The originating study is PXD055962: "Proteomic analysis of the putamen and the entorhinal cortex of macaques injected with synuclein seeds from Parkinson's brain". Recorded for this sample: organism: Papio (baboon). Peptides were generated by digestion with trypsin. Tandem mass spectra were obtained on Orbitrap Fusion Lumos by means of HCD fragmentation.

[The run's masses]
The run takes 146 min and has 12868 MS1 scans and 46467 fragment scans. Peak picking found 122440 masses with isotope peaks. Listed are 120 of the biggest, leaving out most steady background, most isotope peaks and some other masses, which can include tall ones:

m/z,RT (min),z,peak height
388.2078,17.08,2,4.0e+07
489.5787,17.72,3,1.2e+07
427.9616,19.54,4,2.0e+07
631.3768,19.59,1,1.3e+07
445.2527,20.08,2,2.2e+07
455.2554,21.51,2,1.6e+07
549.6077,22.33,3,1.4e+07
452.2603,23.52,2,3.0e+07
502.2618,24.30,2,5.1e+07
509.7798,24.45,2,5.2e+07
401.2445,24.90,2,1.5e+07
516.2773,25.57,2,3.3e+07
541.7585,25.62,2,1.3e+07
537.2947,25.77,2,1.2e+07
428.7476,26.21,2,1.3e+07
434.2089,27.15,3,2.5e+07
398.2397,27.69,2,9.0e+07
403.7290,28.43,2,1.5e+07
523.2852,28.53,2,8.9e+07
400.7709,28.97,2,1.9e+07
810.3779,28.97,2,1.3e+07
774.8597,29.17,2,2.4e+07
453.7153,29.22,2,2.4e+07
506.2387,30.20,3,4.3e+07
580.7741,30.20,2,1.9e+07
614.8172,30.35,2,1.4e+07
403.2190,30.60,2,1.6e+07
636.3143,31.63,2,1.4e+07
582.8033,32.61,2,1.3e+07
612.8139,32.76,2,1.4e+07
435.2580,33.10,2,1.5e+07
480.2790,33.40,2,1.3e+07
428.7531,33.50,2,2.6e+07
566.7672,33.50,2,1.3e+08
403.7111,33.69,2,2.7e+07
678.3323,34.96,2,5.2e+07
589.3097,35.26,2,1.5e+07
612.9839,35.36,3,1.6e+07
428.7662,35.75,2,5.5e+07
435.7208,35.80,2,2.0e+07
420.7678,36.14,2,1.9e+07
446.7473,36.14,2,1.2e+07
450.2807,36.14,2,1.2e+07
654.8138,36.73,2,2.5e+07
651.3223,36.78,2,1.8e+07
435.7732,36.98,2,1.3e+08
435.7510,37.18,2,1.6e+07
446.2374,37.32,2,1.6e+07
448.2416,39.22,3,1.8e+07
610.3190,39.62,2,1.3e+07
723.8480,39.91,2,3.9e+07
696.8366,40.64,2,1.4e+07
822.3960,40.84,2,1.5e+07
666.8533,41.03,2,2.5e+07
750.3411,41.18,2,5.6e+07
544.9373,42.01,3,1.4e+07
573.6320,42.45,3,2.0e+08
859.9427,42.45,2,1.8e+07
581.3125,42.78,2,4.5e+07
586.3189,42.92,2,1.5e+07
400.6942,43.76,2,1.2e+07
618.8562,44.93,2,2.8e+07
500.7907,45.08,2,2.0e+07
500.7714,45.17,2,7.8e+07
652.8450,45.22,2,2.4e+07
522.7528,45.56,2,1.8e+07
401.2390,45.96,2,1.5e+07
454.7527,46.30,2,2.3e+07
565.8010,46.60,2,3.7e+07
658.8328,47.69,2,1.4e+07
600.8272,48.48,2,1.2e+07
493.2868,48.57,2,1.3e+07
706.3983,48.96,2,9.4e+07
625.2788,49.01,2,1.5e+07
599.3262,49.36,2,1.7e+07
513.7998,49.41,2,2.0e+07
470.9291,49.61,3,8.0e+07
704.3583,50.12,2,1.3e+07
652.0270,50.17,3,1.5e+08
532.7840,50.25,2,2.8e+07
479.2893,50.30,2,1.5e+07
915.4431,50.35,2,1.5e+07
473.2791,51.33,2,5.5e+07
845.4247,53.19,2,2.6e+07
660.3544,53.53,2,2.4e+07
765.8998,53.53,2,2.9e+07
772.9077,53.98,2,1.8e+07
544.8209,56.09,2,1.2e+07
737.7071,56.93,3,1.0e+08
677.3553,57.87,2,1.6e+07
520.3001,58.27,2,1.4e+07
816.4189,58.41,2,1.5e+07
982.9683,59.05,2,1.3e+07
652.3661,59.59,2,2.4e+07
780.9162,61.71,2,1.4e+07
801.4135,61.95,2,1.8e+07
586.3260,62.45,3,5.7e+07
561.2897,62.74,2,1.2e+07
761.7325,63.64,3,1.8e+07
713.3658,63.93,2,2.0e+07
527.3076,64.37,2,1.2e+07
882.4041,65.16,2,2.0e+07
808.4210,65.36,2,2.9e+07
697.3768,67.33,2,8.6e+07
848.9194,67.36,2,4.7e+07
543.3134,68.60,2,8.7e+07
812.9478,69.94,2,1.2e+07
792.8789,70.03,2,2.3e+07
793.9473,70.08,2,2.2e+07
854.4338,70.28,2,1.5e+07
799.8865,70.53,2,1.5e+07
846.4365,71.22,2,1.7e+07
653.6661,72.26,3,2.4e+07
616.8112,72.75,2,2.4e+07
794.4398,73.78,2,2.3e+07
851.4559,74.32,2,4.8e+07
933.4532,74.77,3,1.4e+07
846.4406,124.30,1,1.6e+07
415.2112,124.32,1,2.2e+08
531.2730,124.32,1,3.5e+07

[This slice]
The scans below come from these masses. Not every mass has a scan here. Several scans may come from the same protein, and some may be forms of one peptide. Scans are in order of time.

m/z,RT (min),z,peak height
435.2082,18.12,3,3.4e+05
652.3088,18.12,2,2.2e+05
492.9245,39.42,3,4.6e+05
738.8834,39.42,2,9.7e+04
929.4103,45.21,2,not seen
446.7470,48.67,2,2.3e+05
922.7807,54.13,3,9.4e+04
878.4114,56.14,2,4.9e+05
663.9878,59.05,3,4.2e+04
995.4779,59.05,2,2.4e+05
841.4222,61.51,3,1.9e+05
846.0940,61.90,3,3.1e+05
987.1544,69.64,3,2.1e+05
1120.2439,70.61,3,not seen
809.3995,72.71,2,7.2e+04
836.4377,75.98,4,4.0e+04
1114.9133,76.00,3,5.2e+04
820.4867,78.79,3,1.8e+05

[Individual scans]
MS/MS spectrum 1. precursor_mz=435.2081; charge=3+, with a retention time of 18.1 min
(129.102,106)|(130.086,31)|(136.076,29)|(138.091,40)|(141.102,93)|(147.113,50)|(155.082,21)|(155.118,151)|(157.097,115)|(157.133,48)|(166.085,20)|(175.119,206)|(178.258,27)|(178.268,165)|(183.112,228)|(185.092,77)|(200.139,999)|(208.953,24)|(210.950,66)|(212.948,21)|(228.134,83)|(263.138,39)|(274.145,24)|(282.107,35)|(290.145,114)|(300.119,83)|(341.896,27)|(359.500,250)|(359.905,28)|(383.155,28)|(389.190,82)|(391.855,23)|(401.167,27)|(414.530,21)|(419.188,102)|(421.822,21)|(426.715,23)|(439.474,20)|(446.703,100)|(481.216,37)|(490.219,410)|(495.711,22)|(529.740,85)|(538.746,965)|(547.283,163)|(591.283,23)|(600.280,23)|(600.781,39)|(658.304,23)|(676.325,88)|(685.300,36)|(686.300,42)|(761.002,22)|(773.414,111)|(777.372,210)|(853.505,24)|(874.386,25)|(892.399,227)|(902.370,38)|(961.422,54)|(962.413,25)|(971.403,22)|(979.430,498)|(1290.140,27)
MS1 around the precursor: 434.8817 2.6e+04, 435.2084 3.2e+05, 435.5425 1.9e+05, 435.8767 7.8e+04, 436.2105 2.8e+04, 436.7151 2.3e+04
Fragment matches: 175.119 y1 +R, 290.145 y2 +D, 419.188 y3 +E, 547.283 y4 +K, 274.145 y4 2+, 676.325 y5 +E, 777.372 y6 +T, 389.190 y6 2+, 892.399 y7 +D, 446.703 y7 2+, 979.430 y8 +S, 490.219 y8 2+, 538.746 y9 2+ +P, 359.500 y9 3+, 228.134 b2 +NL, 874.386 y7-H2O, 961.422 y8-H2O, 962.413 y8-NH3, 481.216 y8-H2O 2+, 529.740 y9-H2O 2+, 200.139 a2, 157.097 internal-PS-CO, 185.092 internal-PS, 282.107 internal-PSD-H2O, 300.119 internal-PSD, 401.167 internal-PSDT, 658.304 internal-PSDTEK
Peptide candidates:
#1 NLPSDTEKEDR, 99%
Protein: Reticulon (RTN4, A0A096N0R3, Papio anubis)

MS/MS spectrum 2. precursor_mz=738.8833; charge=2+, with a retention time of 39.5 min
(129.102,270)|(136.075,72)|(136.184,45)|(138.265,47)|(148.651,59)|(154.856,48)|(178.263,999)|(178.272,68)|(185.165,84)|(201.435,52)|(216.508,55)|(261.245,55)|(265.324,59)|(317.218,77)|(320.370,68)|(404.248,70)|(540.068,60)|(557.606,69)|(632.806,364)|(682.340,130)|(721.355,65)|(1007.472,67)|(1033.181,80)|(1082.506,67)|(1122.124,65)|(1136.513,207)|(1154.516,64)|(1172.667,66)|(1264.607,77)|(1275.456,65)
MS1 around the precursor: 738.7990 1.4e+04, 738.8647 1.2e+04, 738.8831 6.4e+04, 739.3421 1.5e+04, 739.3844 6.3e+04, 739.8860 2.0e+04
Fragment matches: 317.218 y3 +LGK, 404.248 y4 +S, 1007.472 y9, 1136.513 y10 +E, 1264.607 y11 +K, 632.806 y11 2+, 682.340 y12 2+ +V, 129.102 y1-H2O, 185.165 a2
Peptide candidates:
#1 LVKEEDEVMSLGK, 99%
Protein: Reticulon (RTN4, A0A096N0R3, Papio anubis)

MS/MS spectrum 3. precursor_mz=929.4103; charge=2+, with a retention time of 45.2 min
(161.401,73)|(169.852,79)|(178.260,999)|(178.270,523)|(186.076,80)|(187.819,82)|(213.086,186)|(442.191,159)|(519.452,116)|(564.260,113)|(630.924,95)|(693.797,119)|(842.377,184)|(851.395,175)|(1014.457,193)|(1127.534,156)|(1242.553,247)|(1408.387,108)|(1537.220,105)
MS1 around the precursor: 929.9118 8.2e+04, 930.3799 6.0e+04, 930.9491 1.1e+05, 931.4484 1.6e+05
Fragment matches: 564.260 y5, 851.395 y7 +C[+71.0371]L, 1014.457 y8 +Y, 1127.534 y9 +L, 1242.553 y10 +D, 842.377 y14 2+, 442.191 internal-PDTQ
Peptide candidates:
#1 SSPDTQDLYC[+71.0371]LNESSK, 40%
#2 none of these, 60%
Protein: Tyrosine-protein kinase receptor (NTRK2, A0A2I3MH64, Papio anubis), if the peptide is right

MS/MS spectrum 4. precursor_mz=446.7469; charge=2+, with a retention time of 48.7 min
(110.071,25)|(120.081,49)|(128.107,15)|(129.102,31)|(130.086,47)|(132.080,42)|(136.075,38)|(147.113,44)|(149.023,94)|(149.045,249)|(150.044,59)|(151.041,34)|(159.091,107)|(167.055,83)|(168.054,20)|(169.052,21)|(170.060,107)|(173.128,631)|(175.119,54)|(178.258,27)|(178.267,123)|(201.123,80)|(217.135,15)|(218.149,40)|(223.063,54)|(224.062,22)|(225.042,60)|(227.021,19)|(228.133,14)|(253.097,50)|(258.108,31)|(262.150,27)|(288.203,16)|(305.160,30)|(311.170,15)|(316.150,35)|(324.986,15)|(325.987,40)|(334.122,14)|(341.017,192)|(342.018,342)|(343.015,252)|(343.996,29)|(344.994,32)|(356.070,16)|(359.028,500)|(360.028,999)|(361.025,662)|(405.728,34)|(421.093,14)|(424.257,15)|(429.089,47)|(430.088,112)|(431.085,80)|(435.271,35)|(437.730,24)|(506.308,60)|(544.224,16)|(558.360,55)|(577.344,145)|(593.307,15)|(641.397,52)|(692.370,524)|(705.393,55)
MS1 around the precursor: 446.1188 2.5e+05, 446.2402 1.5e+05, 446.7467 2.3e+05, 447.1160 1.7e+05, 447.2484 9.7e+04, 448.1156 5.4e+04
Fragment matches: 175.119 y1 +R, 435.271 y3 +LF, 506.308 y4 +A, 577.344 y5 +A, 692.370 y6 +D, 201.123 b2 +SI, 316.150 b3 +D, 305.160 y2-NH3, 173.128 a2, 258.108 internal-DAA, 120.081 imm(F)
Peptide candidates:
#1 SIDAALFR, 99%
Protein: Proline rich transmembrane protein 3 (PRRT3, A0A096MQJ0, Papio anubis)

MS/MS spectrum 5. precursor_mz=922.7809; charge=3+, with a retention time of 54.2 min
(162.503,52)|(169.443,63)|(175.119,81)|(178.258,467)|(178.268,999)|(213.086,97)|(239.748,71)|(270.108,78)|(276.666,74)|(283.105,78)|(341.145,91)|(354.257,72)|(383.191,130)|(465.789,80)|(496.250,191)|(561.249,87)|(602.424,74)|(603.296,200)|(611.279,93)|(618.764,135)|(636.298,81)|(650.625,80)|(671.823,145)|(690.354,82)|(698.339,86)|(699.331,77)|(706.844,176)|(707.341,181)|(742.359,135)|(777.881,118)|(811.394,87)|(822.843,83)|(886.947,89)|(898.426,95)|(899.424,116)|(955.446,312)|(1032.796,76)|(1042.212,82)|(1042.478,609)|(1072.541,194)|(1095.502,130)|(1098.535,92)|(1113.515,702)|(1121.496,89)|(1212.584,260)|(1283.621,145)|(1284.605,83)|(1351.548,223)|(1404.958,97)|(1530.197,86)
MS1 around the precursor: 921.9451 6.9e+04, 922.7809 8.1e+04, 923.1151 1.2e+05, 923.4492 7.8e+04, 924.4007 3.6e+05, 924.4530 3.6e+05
Fragment matches: 175.119 y1 +R, 496.250 y4 +SFS, 611.279 y5 +D, 811.394 y7 +SL, 898.426 y8 +S, 955.446 y9 +G, 1042.478 y10 +S, 1113.515 y11 +A, 1212.584 y12 +V, 1283.621 y13 +A, 1072.541 b10, 706.844 b14 2+, 742.359 b15 2+ +A, 777.881 b16 2+ +A, 707.341 y6-NH3, 1095.502 y11-H2O, 213.086 internal-PD, 270.108 internal-PDG, 341.145 internal-PDGA, 690.354 internal-PQHVVE
Peptide candidates:
#1 GPVPQHVVEEPDGAAAVASGSSLDSFSR, 90%
Protein: Proline rich transmembrane protein 3 (PRRT3, A0A096MQJ0, Papio anubis)

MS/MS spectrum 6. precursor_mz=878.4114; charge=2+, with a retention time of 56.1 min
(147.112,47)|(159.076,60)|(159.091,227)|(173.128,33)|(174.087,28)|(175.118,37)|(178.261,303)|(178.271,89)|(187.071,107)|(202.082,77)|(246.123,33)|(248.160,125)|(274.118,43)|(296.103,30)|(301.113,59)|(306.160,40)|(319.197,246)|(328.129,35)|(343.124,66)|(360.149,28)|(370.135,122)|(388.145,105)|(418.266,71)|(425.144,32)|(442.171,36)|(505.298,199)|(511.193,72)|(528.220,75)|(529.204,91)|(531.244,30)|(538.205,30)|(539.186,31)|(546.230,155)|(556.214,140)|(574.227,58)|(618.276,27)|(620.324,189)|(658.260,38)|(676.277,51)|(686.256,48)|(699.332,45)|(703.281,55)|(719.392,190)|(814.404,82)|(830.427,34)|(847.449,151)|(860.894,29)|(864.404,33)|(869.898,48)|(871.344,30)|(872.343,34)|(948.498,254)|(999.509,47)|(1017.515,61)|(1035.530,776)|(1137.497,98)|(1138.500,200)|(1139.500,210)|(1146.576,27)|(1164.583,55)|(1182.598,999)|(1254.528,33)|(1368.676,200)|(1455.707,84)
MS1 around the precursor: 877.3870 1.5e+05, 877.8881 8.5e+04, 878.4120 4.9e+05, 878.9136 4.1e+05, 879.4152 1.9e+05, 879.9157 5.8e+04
Fragment matches: 147.112 y1 +K, 248.160 y2 +T, 319.197 y3 +A, 418.266 y4 +V, 505.298 y5 +S, 620.324 y6 +D, 719.392 y7 +V, 847.449 y8 +Q, 948.498 y9 +T, 1035.530 y10 +S, 1182.598 y11 +F, 1368.676 y12 +W, 1455.707 y13 +S, 187.071 b2 +GE, 301.113 b3 +N, 388.145 b4 +S, 574.227 b5 +W, 830.427 y8-NH3, 1017.515 y10-H2O, 1164.583 y11-H2O, 370.135 b4-H2O, 556.214 b5-H2O, 703.281 b6-H2O, 159.076 a2, 360.149 a4, 546.230 a5, 869.898 p-NH3 2+, 174.087 internal-NS-CO, 202.082 internal-NS, 246.123 internal-SW-CO, 274.118 internal-SW, 159.091 imm(W)
Peptide candidates:
#1 GENSWFSTQVDSVATK, 99%
Protein: Amino acid transporter heavy chain SLC3A2 (SLC3A2, A0A2I3N0V4, Papio anubis)

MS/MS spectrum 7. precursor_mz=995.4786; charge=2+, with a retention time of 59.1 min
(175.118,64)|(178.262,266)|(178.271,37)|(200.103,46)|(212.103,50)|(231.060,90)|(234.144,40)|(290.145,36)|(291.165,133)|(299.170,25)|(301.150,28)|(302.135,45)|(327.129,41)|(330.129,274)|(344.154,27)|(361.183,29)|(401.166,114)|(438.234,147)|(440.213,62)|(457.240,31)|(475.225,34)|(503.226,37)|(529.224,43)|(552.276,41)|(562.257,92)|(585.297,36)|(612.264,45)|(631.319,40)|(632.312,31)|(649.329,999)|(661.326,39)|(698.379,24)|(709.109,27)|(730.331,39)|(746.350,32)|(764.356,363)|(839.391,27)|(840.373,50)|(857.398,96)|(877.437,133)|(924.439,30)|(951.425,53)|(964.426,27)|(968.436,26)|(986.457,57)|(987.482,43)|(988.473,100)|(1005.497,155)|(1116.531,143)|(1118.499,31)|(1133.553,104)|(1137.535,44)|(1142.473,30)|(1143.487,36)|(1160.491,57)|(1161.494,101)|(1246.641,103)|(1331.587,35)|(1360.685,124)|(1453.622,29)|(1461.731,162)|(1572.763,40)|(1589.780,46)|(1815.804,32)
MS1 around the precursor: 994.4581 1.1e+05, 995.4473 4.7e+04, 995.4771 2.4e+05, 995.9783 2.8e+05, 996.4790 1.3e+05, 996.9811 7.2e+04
Fragment matches: 234.144 y2 +SK, 291.165 y3 +G, 438.234 y4 +F, 552.276 y5 +N, 649.329 y6 +P, 764.356 y7 +D, 877.437 y8 +I, 1005.497 y9 +Q, 1133.553 y10 +Q, 1246.641 y11 +L, 1360.685 y12 +N, 1461.731 y13 +T, 1589.780 y14 +Q, 231.060 b2 +DD, 330.129 b3 +V, 401.166 b4 +A, 529.224 b5 +Q, 857.398 b8 +TNL, 631.319 y6-H2O, 746.350 y7-H2O, 987.482 y9-H2O, 988.473 y9-NH3, 1116.531 y10-NH3, 1572.763 y14-NH3, 612.264 b6-H2O, 839.391 b8-H2O, 840.373 b8-NH3, 968.436 b9-NH3, 302.135 a3, 200.103 internal-AQ, 212.103 internal-PN, 299.170 internal-VAQ, 301.150 internal-AQT, 327.129 internal-DPN, 344.154 internal-QTN, 440.213 internal-IDPN, 457.240 internal-QTNL, 503.226 internal-PNFGS
Peptide candidates:
#1 DDVAQTNLQQIDPNFGSK, 99%
Protein: Amino acid transporter heavy chain SLC3A2 (SLC3A2, A0A2I3N0V4, Papio anubis)

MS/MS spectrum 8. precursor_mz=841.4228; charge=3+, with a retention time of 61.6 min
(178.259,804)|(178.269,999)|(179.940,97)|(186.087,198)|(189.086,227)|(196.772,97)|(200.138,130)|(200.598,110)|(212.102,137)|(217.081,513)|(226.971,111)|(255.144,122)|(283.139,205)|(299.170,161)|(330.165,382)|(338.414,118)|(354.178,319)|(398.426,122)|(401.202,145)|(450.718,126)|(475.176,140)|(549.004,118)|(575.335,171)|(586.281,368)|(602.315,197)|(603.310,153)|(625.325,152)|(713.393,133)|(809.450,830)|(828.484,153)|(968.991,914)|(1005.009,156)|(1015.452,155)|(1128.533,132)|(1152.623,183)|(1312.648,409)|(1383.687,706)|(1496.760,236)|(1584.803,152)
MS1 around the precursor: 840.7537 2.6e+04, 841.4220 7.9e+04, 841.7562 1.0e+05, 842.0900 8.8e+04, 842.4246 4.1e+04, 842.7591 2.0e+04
Fragment matches: 575.335 y5, 809.450 y7 +PH, 1152.623 y10 +TEL, 1312.648 y11 +C[+57.0215], 1383.687 y12 +A, 968.991 y19 2+, 217.081 b2 +SE, 330.165 b3 +I, 401.202 b4 +A, 586.281 b6 +NA, 189.086 a2, 186.087 internal-AN, 212.102 internal-PGG, 283.139 internal-NAP, 299.170 internal-IAN, 354.178 internal-ANAP
Peptide candidates:
#1 SEIANAPGGAASLAC[+57.0215]TELPHDLSLK, 90%
Protein: Reticulon (RTN4, A0A096N0R3, Papio anubis)

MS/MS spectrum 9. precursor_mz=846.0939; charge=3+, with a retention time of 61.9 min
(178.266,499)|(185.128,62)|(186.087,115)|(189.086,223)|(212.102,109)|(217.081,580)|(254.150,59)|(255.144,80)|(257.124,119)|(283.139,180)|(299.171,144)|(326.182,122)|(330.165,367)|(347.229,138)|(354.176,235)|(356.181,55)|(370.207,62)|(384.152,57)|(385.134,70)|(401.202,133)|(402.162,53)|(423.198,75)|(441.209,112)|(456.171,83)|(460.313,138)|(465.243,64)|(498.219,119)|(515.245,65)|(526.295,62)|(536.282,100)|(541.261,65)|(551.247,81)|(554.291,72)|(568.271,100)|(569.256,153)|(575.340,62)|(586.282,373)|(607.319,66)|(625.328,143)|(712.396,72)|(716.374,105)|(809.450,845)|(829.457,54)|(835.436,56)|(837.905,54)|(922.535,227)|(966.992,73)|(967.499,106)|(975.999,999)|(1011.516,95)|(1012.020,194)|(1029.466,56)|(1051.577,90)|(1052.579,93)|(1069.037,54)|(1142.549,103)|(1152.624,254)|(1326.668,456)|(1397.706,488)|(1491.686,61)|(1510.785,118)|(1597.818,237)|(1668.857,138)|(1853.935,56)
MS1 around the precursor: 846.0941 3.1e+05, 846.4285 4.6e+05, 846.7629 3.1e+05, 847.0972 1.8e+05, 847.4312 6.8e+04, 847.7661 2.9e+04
Compared with scan 8, the neutral mass is about 14.01 Da heavier. Recurring here: that scan's b2, b3, b4, b6, y5, y7 and y10. Moved by the same mass, divided by the ion's charge: that scan's y11 to 1326.668, y12 to 1397.706, y19 2+ to 975.999.
Fragment matches: 347.229 y3 +SLK, 460.313 y4 +L, 575.340 y5 +D, 712.396 y6 +H, 809.450 y7 +P, 922.535 y8 +L, 1051.577 y9 +E, 526.295 y9 2+, 1152.624 y10 +T, 1326.668 y11 +C[+71.0371], 1397.706 y12 +A, 1510.785 y13 +L, 1597.818 y14 +S, 1668.857 y15 +A, 1853.935 y18 +GGA, 975.999 y19 2+ +P, 1011.516 y20 2+ +A, 217.081 b2 +SE, 330.165 b3 +I, 401.202 b4 +A, 515.245 b5 +N, 586.282 b6 +A, 966.992 y19-H2O 2+, 498.219 b5-NH3, 568.271 b6-H2O, 569.256 b6-NH3, 189.086 a2, 185.128 internal-IA, 186.087 internal-AN, 212.102 internal-PGG, 257.124 internal-ANA, 283.139 internal-NAP, 299.171 internal-IAN, 354.176 internal-ANAP, 370.207 internal-IANA, 441.209 internal-PGGAAS, 967.499 y19-H2O 2+ isotope, 1012.020 y20 2+ isotope, 1052.579 y9 isotope
Peptide candidates:
#1 SEIANAPGGAASLAC[+71.0371]TELPHDLSLK, 90%
Protein: Reticulon (RTN4, A0A096N0R3, Papio anubis)

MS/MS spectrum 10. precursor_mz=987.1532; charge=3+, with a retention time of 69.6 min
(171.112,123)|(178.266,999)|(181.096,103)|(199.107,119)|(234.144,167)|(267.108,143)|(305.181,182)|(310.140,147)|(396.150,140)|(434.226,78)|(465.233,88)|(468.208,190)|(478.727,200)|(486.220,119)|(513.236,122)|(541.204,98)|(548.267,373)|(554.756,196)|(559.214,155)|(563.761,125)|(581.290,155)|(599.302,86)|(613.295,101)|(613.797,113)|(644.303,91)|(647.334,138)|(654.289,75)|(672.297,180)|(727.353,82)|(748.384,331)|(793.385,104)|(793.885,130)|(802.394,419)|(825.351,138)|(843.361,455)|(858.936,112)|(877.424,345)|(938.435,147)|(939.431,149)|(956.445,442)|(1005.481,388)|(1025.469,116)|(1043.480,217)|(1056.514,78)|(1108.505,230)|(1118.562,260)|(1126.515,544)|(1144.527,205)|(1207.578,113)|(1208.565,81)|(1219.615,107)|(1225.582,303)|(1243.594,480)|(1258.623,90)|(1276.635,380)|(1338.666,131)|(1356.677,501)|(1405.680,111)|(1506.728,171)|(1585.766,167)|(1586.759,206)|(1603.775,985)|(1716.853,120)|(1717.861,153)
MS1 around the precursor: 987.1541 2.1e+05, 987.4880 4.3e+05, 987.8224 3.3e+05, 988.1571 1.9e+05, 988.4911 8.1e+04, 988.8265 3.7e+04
Fragment matches: 234.144 y2 +SK, 305.181 y3 +A, 434.226 y4 +E, 548.267 y5 +N, 647.334 y6 +V, 748.384 y7 +T, 877.424 y8 +E, 1005.481 y9 +Q, 1118.562 y10 +L, 1219.615 y11 +T, 1276.635 y12 +G, 1405.680 y13 +E, 1506.728 y14 +T, 1603.775 y15 +P, 802.394 y15 2+, 1716.853 y16 +L, 858.936 y16 2+, 267.108 b2 +EH, 396.150 b3 +E, 559.214 b4 +Y, 672.297 b5 +L, 843.361 b7 +GN, 956.445 b8 +L, 478.727 b8 2+, 1043.480 b9 +S, 1144.527 b10 +T, 1243.594 b11 +V, 1356.677 b12 +L, 1258.623 y12-H2O, 1585.766 y15-H2O, 1586.759 y15-NH3, 793.385 y15-H2O 2+, 793.885 y15-NH3 2+, 541.204 b4-H2O, 654.289 b5-H2O, 825.351 b7-H2O, 938.435 b8-H2O, 1025.469 b9-H2O, 513.236 b9-H2O 2+, 1126.515 b10-H2O, 563.761 b10-H2O 2+, 1225.582 b11-H2O, 613.295 b11-H2O 2+, 1338.666 b12-H2O, 644.303 a5, 171.112 internal-LG, 181.096 internal-PT-H2O, 199.107 internal-PT, 486.220 internal-PTEGT, 599.302 internal-PTEGTL, 613.797 b11-H2O 2+ isotope, 939.431 b8-H2O isotope, 1717.861 y16 isotope
Peptide candidates:
#1 EHEYLGNLSTVLPTEGTLQETVNEASK, 99%
Protein: Reticulon (RTN4, A0A096N0R3, Papio anubis)

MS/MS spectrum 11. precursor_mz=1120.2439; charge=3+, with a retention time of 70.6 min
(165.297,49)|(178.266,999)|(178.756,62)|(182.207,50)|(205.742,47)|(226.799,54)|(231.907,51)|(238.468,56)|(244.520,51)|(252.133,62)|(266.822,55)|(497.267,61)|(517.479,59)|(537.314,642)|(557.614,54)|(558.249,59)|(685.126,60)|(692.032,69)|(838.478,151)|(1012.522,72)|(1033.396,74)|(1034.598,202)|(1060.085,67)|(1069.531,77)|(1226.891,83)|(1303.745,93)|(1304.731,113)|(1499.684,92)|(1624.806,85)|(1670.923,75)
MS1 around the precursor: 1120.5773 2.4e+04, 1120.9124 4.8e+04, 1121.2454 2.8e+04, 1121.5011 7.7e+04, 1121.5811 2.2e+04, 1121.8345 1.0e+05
Fragment matches: 537.314 y5, 1012.522 y9, 1069.531 y10 +G, 838.478 b10, 1034.598 b12 +PV, 1303.745 b15 +PTA, 1670.923 b20, 1624.806 y15-CH4SO
Peptide candidates:
#1 KPAAAGLSAAPVPTAPAAGAPLM[+15.9949]DFGNDFVPPAPR, 60%
#2 none of these, 40%
Protein: Reticulon (RTN4, A0A096N0R3, Papio anubis), if the peptide is right

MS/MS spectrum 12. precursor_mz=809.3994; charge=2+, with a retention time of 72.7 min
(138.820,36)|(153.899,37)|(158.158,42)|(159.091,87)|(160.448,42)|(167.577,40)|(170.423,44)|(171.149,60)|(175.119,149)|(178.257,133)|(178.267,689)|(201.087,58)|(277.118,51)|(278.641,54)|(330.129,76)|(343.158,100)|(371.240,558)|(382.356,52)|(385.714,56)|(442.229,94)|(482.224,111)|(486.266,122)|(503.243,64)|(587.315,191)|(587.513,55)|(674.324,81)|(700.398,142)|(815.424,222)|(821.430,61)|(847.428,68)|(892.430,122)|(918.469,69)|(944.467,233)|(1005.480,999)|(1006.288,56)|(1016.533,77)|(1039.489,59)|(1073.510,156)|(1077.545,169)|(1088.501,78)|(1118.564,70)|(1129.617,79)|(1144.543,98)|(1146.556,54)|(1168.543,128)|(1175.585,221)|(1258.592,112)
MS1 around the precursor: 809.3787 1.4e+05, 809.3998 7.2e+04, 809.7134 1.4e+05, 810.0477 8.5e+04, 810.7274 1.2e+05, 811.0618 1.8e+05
Fragment matches: none made
Peptide candidates: no confident match

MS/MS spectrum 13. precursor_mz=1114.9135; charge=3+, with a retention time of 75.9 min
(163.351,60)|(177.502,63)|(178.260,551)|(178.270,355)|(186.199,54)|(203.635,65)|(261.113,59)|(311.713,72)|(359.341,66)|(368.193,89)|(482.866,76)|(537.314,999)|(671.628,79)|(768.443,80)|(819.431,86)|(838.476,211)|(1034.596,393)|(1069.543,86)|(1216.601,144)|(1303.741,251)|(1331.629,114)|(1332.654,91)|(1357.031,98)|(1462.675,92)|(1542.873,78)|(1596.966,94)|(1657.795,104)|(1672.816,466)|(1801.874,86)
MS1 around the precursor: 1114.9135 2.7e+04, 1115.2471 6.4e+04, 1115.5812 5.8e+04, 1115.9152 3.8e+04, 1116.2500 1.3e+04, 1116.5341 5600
Fragment matches: 537.314 y5, 1069.543 y10, 1216.601 y11 +F, 1331.629 y12 +D, 1462.675 y13 +M, 1672.816 y15 +PL, 838.476 b10, 1034.596 b12 +PV, 1303.741 b15 +PTA, 1542.873 b18 +PAA, 368.193 internal-PAAAG
Peptide candidates:
#1 KPAAAGLSAAPVPTAPAAGAPLMDFGNDFVPPAPR, 90%
Protein: Reticulon (RTN4, A0A096N0R3, Papio anubis)

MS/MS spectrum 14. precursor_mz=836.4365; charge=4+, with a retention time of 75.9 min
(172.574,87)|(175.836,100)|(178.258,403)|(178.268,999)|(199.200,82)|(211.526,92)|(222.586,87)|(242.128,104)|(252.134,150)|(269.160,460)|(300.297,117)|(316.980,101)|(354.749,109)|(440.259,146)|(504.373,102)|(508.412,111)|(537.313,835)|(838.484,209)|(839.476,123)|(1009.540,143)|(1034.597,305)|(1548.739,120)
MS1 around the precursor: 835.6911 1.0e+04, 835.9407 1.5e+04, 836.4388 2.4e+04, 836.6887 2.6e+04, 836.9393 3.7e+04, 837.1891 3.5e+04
The same neutral mass as scan 13, in a different charge state and at about the same time. Shared peaks include that scan's b10, b12 and y5.
Fragment matches: 440.259 y4, 537.313 y5 +P, 269.160 y5 2+, 838.484 b10, 1034.597 b12 +PV
Peptide candidates:
#1 KPAAAGLSAAPVPTAPAAGAPLMDFGNDFVPPAPR, 60%
#2 none of these, 40%
Protein: Reticulon (RTN4, A0A096N0R3, Papio anubis), if the peptide is right

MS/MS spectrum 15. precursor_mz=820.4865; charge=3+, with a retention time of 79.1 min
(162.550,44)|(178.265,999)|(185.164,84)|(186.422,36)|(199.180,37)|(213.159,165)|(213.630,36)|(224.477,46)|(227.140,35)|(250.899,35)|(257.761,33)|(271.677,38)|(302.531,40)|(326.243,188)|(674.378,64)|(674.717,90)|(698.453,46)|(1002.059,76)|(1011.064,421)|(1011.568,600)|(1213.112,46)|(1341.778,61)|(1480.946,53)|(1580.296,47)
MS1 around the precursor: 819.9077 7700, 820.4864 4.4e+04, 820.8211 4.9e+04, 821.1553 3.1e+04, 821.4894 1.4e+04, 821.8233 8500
Fragment matches: 698.453 y7, 1341.778 y13, 1011.064 y20 2+, 213.159 b2 +VL, 326.243 b3 +L, 227.140 y2-NH3, 1002.059 y20-H2O 2+, 185.164 a2, 1011.568 y20 2+ isotope
Peptide candidates:
#1 VLLLPPDVSALTTQAEIGGIVKPK, 60%
#2 none of these, 40%
Protein: Reticulon (RTN4, A0A096N0R3, Papio anubis), if the peptide is right

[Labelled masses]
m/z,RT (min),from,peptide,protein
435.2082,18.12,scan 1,NLPSDTEKEDR,RTN4
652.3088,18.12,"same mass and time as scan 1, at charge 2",NLPSDTEKEDR,RTN4
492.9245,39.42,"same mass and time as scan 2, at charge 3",LVKEEDEVMSLGK,RTN4
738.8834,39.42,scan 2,LVKEEDEVMSLGK,RTN4
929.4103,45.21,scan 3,SSPDTQDLYC[+71.0371]LNESSK (only a guess),"NTRK2, if the peptide is right"
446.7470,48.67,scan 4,SIDAALFR,PRRT3
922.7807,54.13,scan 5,GPVPQHVVEEPDGAAAVASGSSLDSFSR,PRRT3
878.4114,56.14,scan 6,GENSWFSTQVDSVATK,SLC3A2
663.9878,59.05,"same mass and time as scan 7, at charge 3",DDVAQTNLQQIDPNFGSK,SLC3A2
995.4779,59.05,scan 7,DDVAQTNLQQIDPNFGSK,SLC3A2
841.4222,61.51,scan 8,SEIANAPGGAASLAC[+57.0215]TELPHDLSLK,RTN4
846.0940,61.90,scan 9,SEIANAPGGAASLAC[+71.0371]TELPHDLSLK,RTN4
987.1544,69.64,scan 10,EHEYLGNLSTVLPTEGTLQETVNEASK,RTN4
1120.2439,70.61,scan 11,KPAAAGLSAAPVPTAPAAGAPLM[+15.9949]DFGNDFVPPAPR (uncertain),"RTN4, if the peptide is right"
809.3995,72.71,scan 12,not assigned,-
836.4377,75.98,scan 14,KPAAAGLSAAPVPTAPAAGAPLMDFGNDFVPPAPR (uncertain),"RTN4, if the peptide is right"
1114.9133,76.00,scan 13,KPAAAGLSAAPVPTAPAAGAPLMDFGNDFVPPAPR,RTN4
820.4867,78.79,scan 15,VLLLPPDVSALTTQAEIGGIVKPK (uncertain),"RTN4, if the peptide is right"

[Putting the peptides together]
- Scans 1, 2, 8, 9, 10 and 13: 5 peptides of Reticulon (RTN4, A0A096N0R3, Papio anubis). These scans cover residues 58-92, 250-276, 354-366, 900-924 and 982-992 of its 1194 residues. Scans 11, 14 and 15 may belong here too.
- Scans 4 and 5: 2 peptides of Proline rich transmembrane protein 3 (PRRT3, A0A096MQJ0, Papio anubis). These scans cover residues 816-823 and 883-910 of its 982 residues.
- Scans 6 and 7: 2 peptides of Amino acid transporter heavy chain SLC3A2 (SLC3A2, A0A2I3N0V4, Papio anubis). These scans cover residues 240-257 and 284-299 of its 600 residues.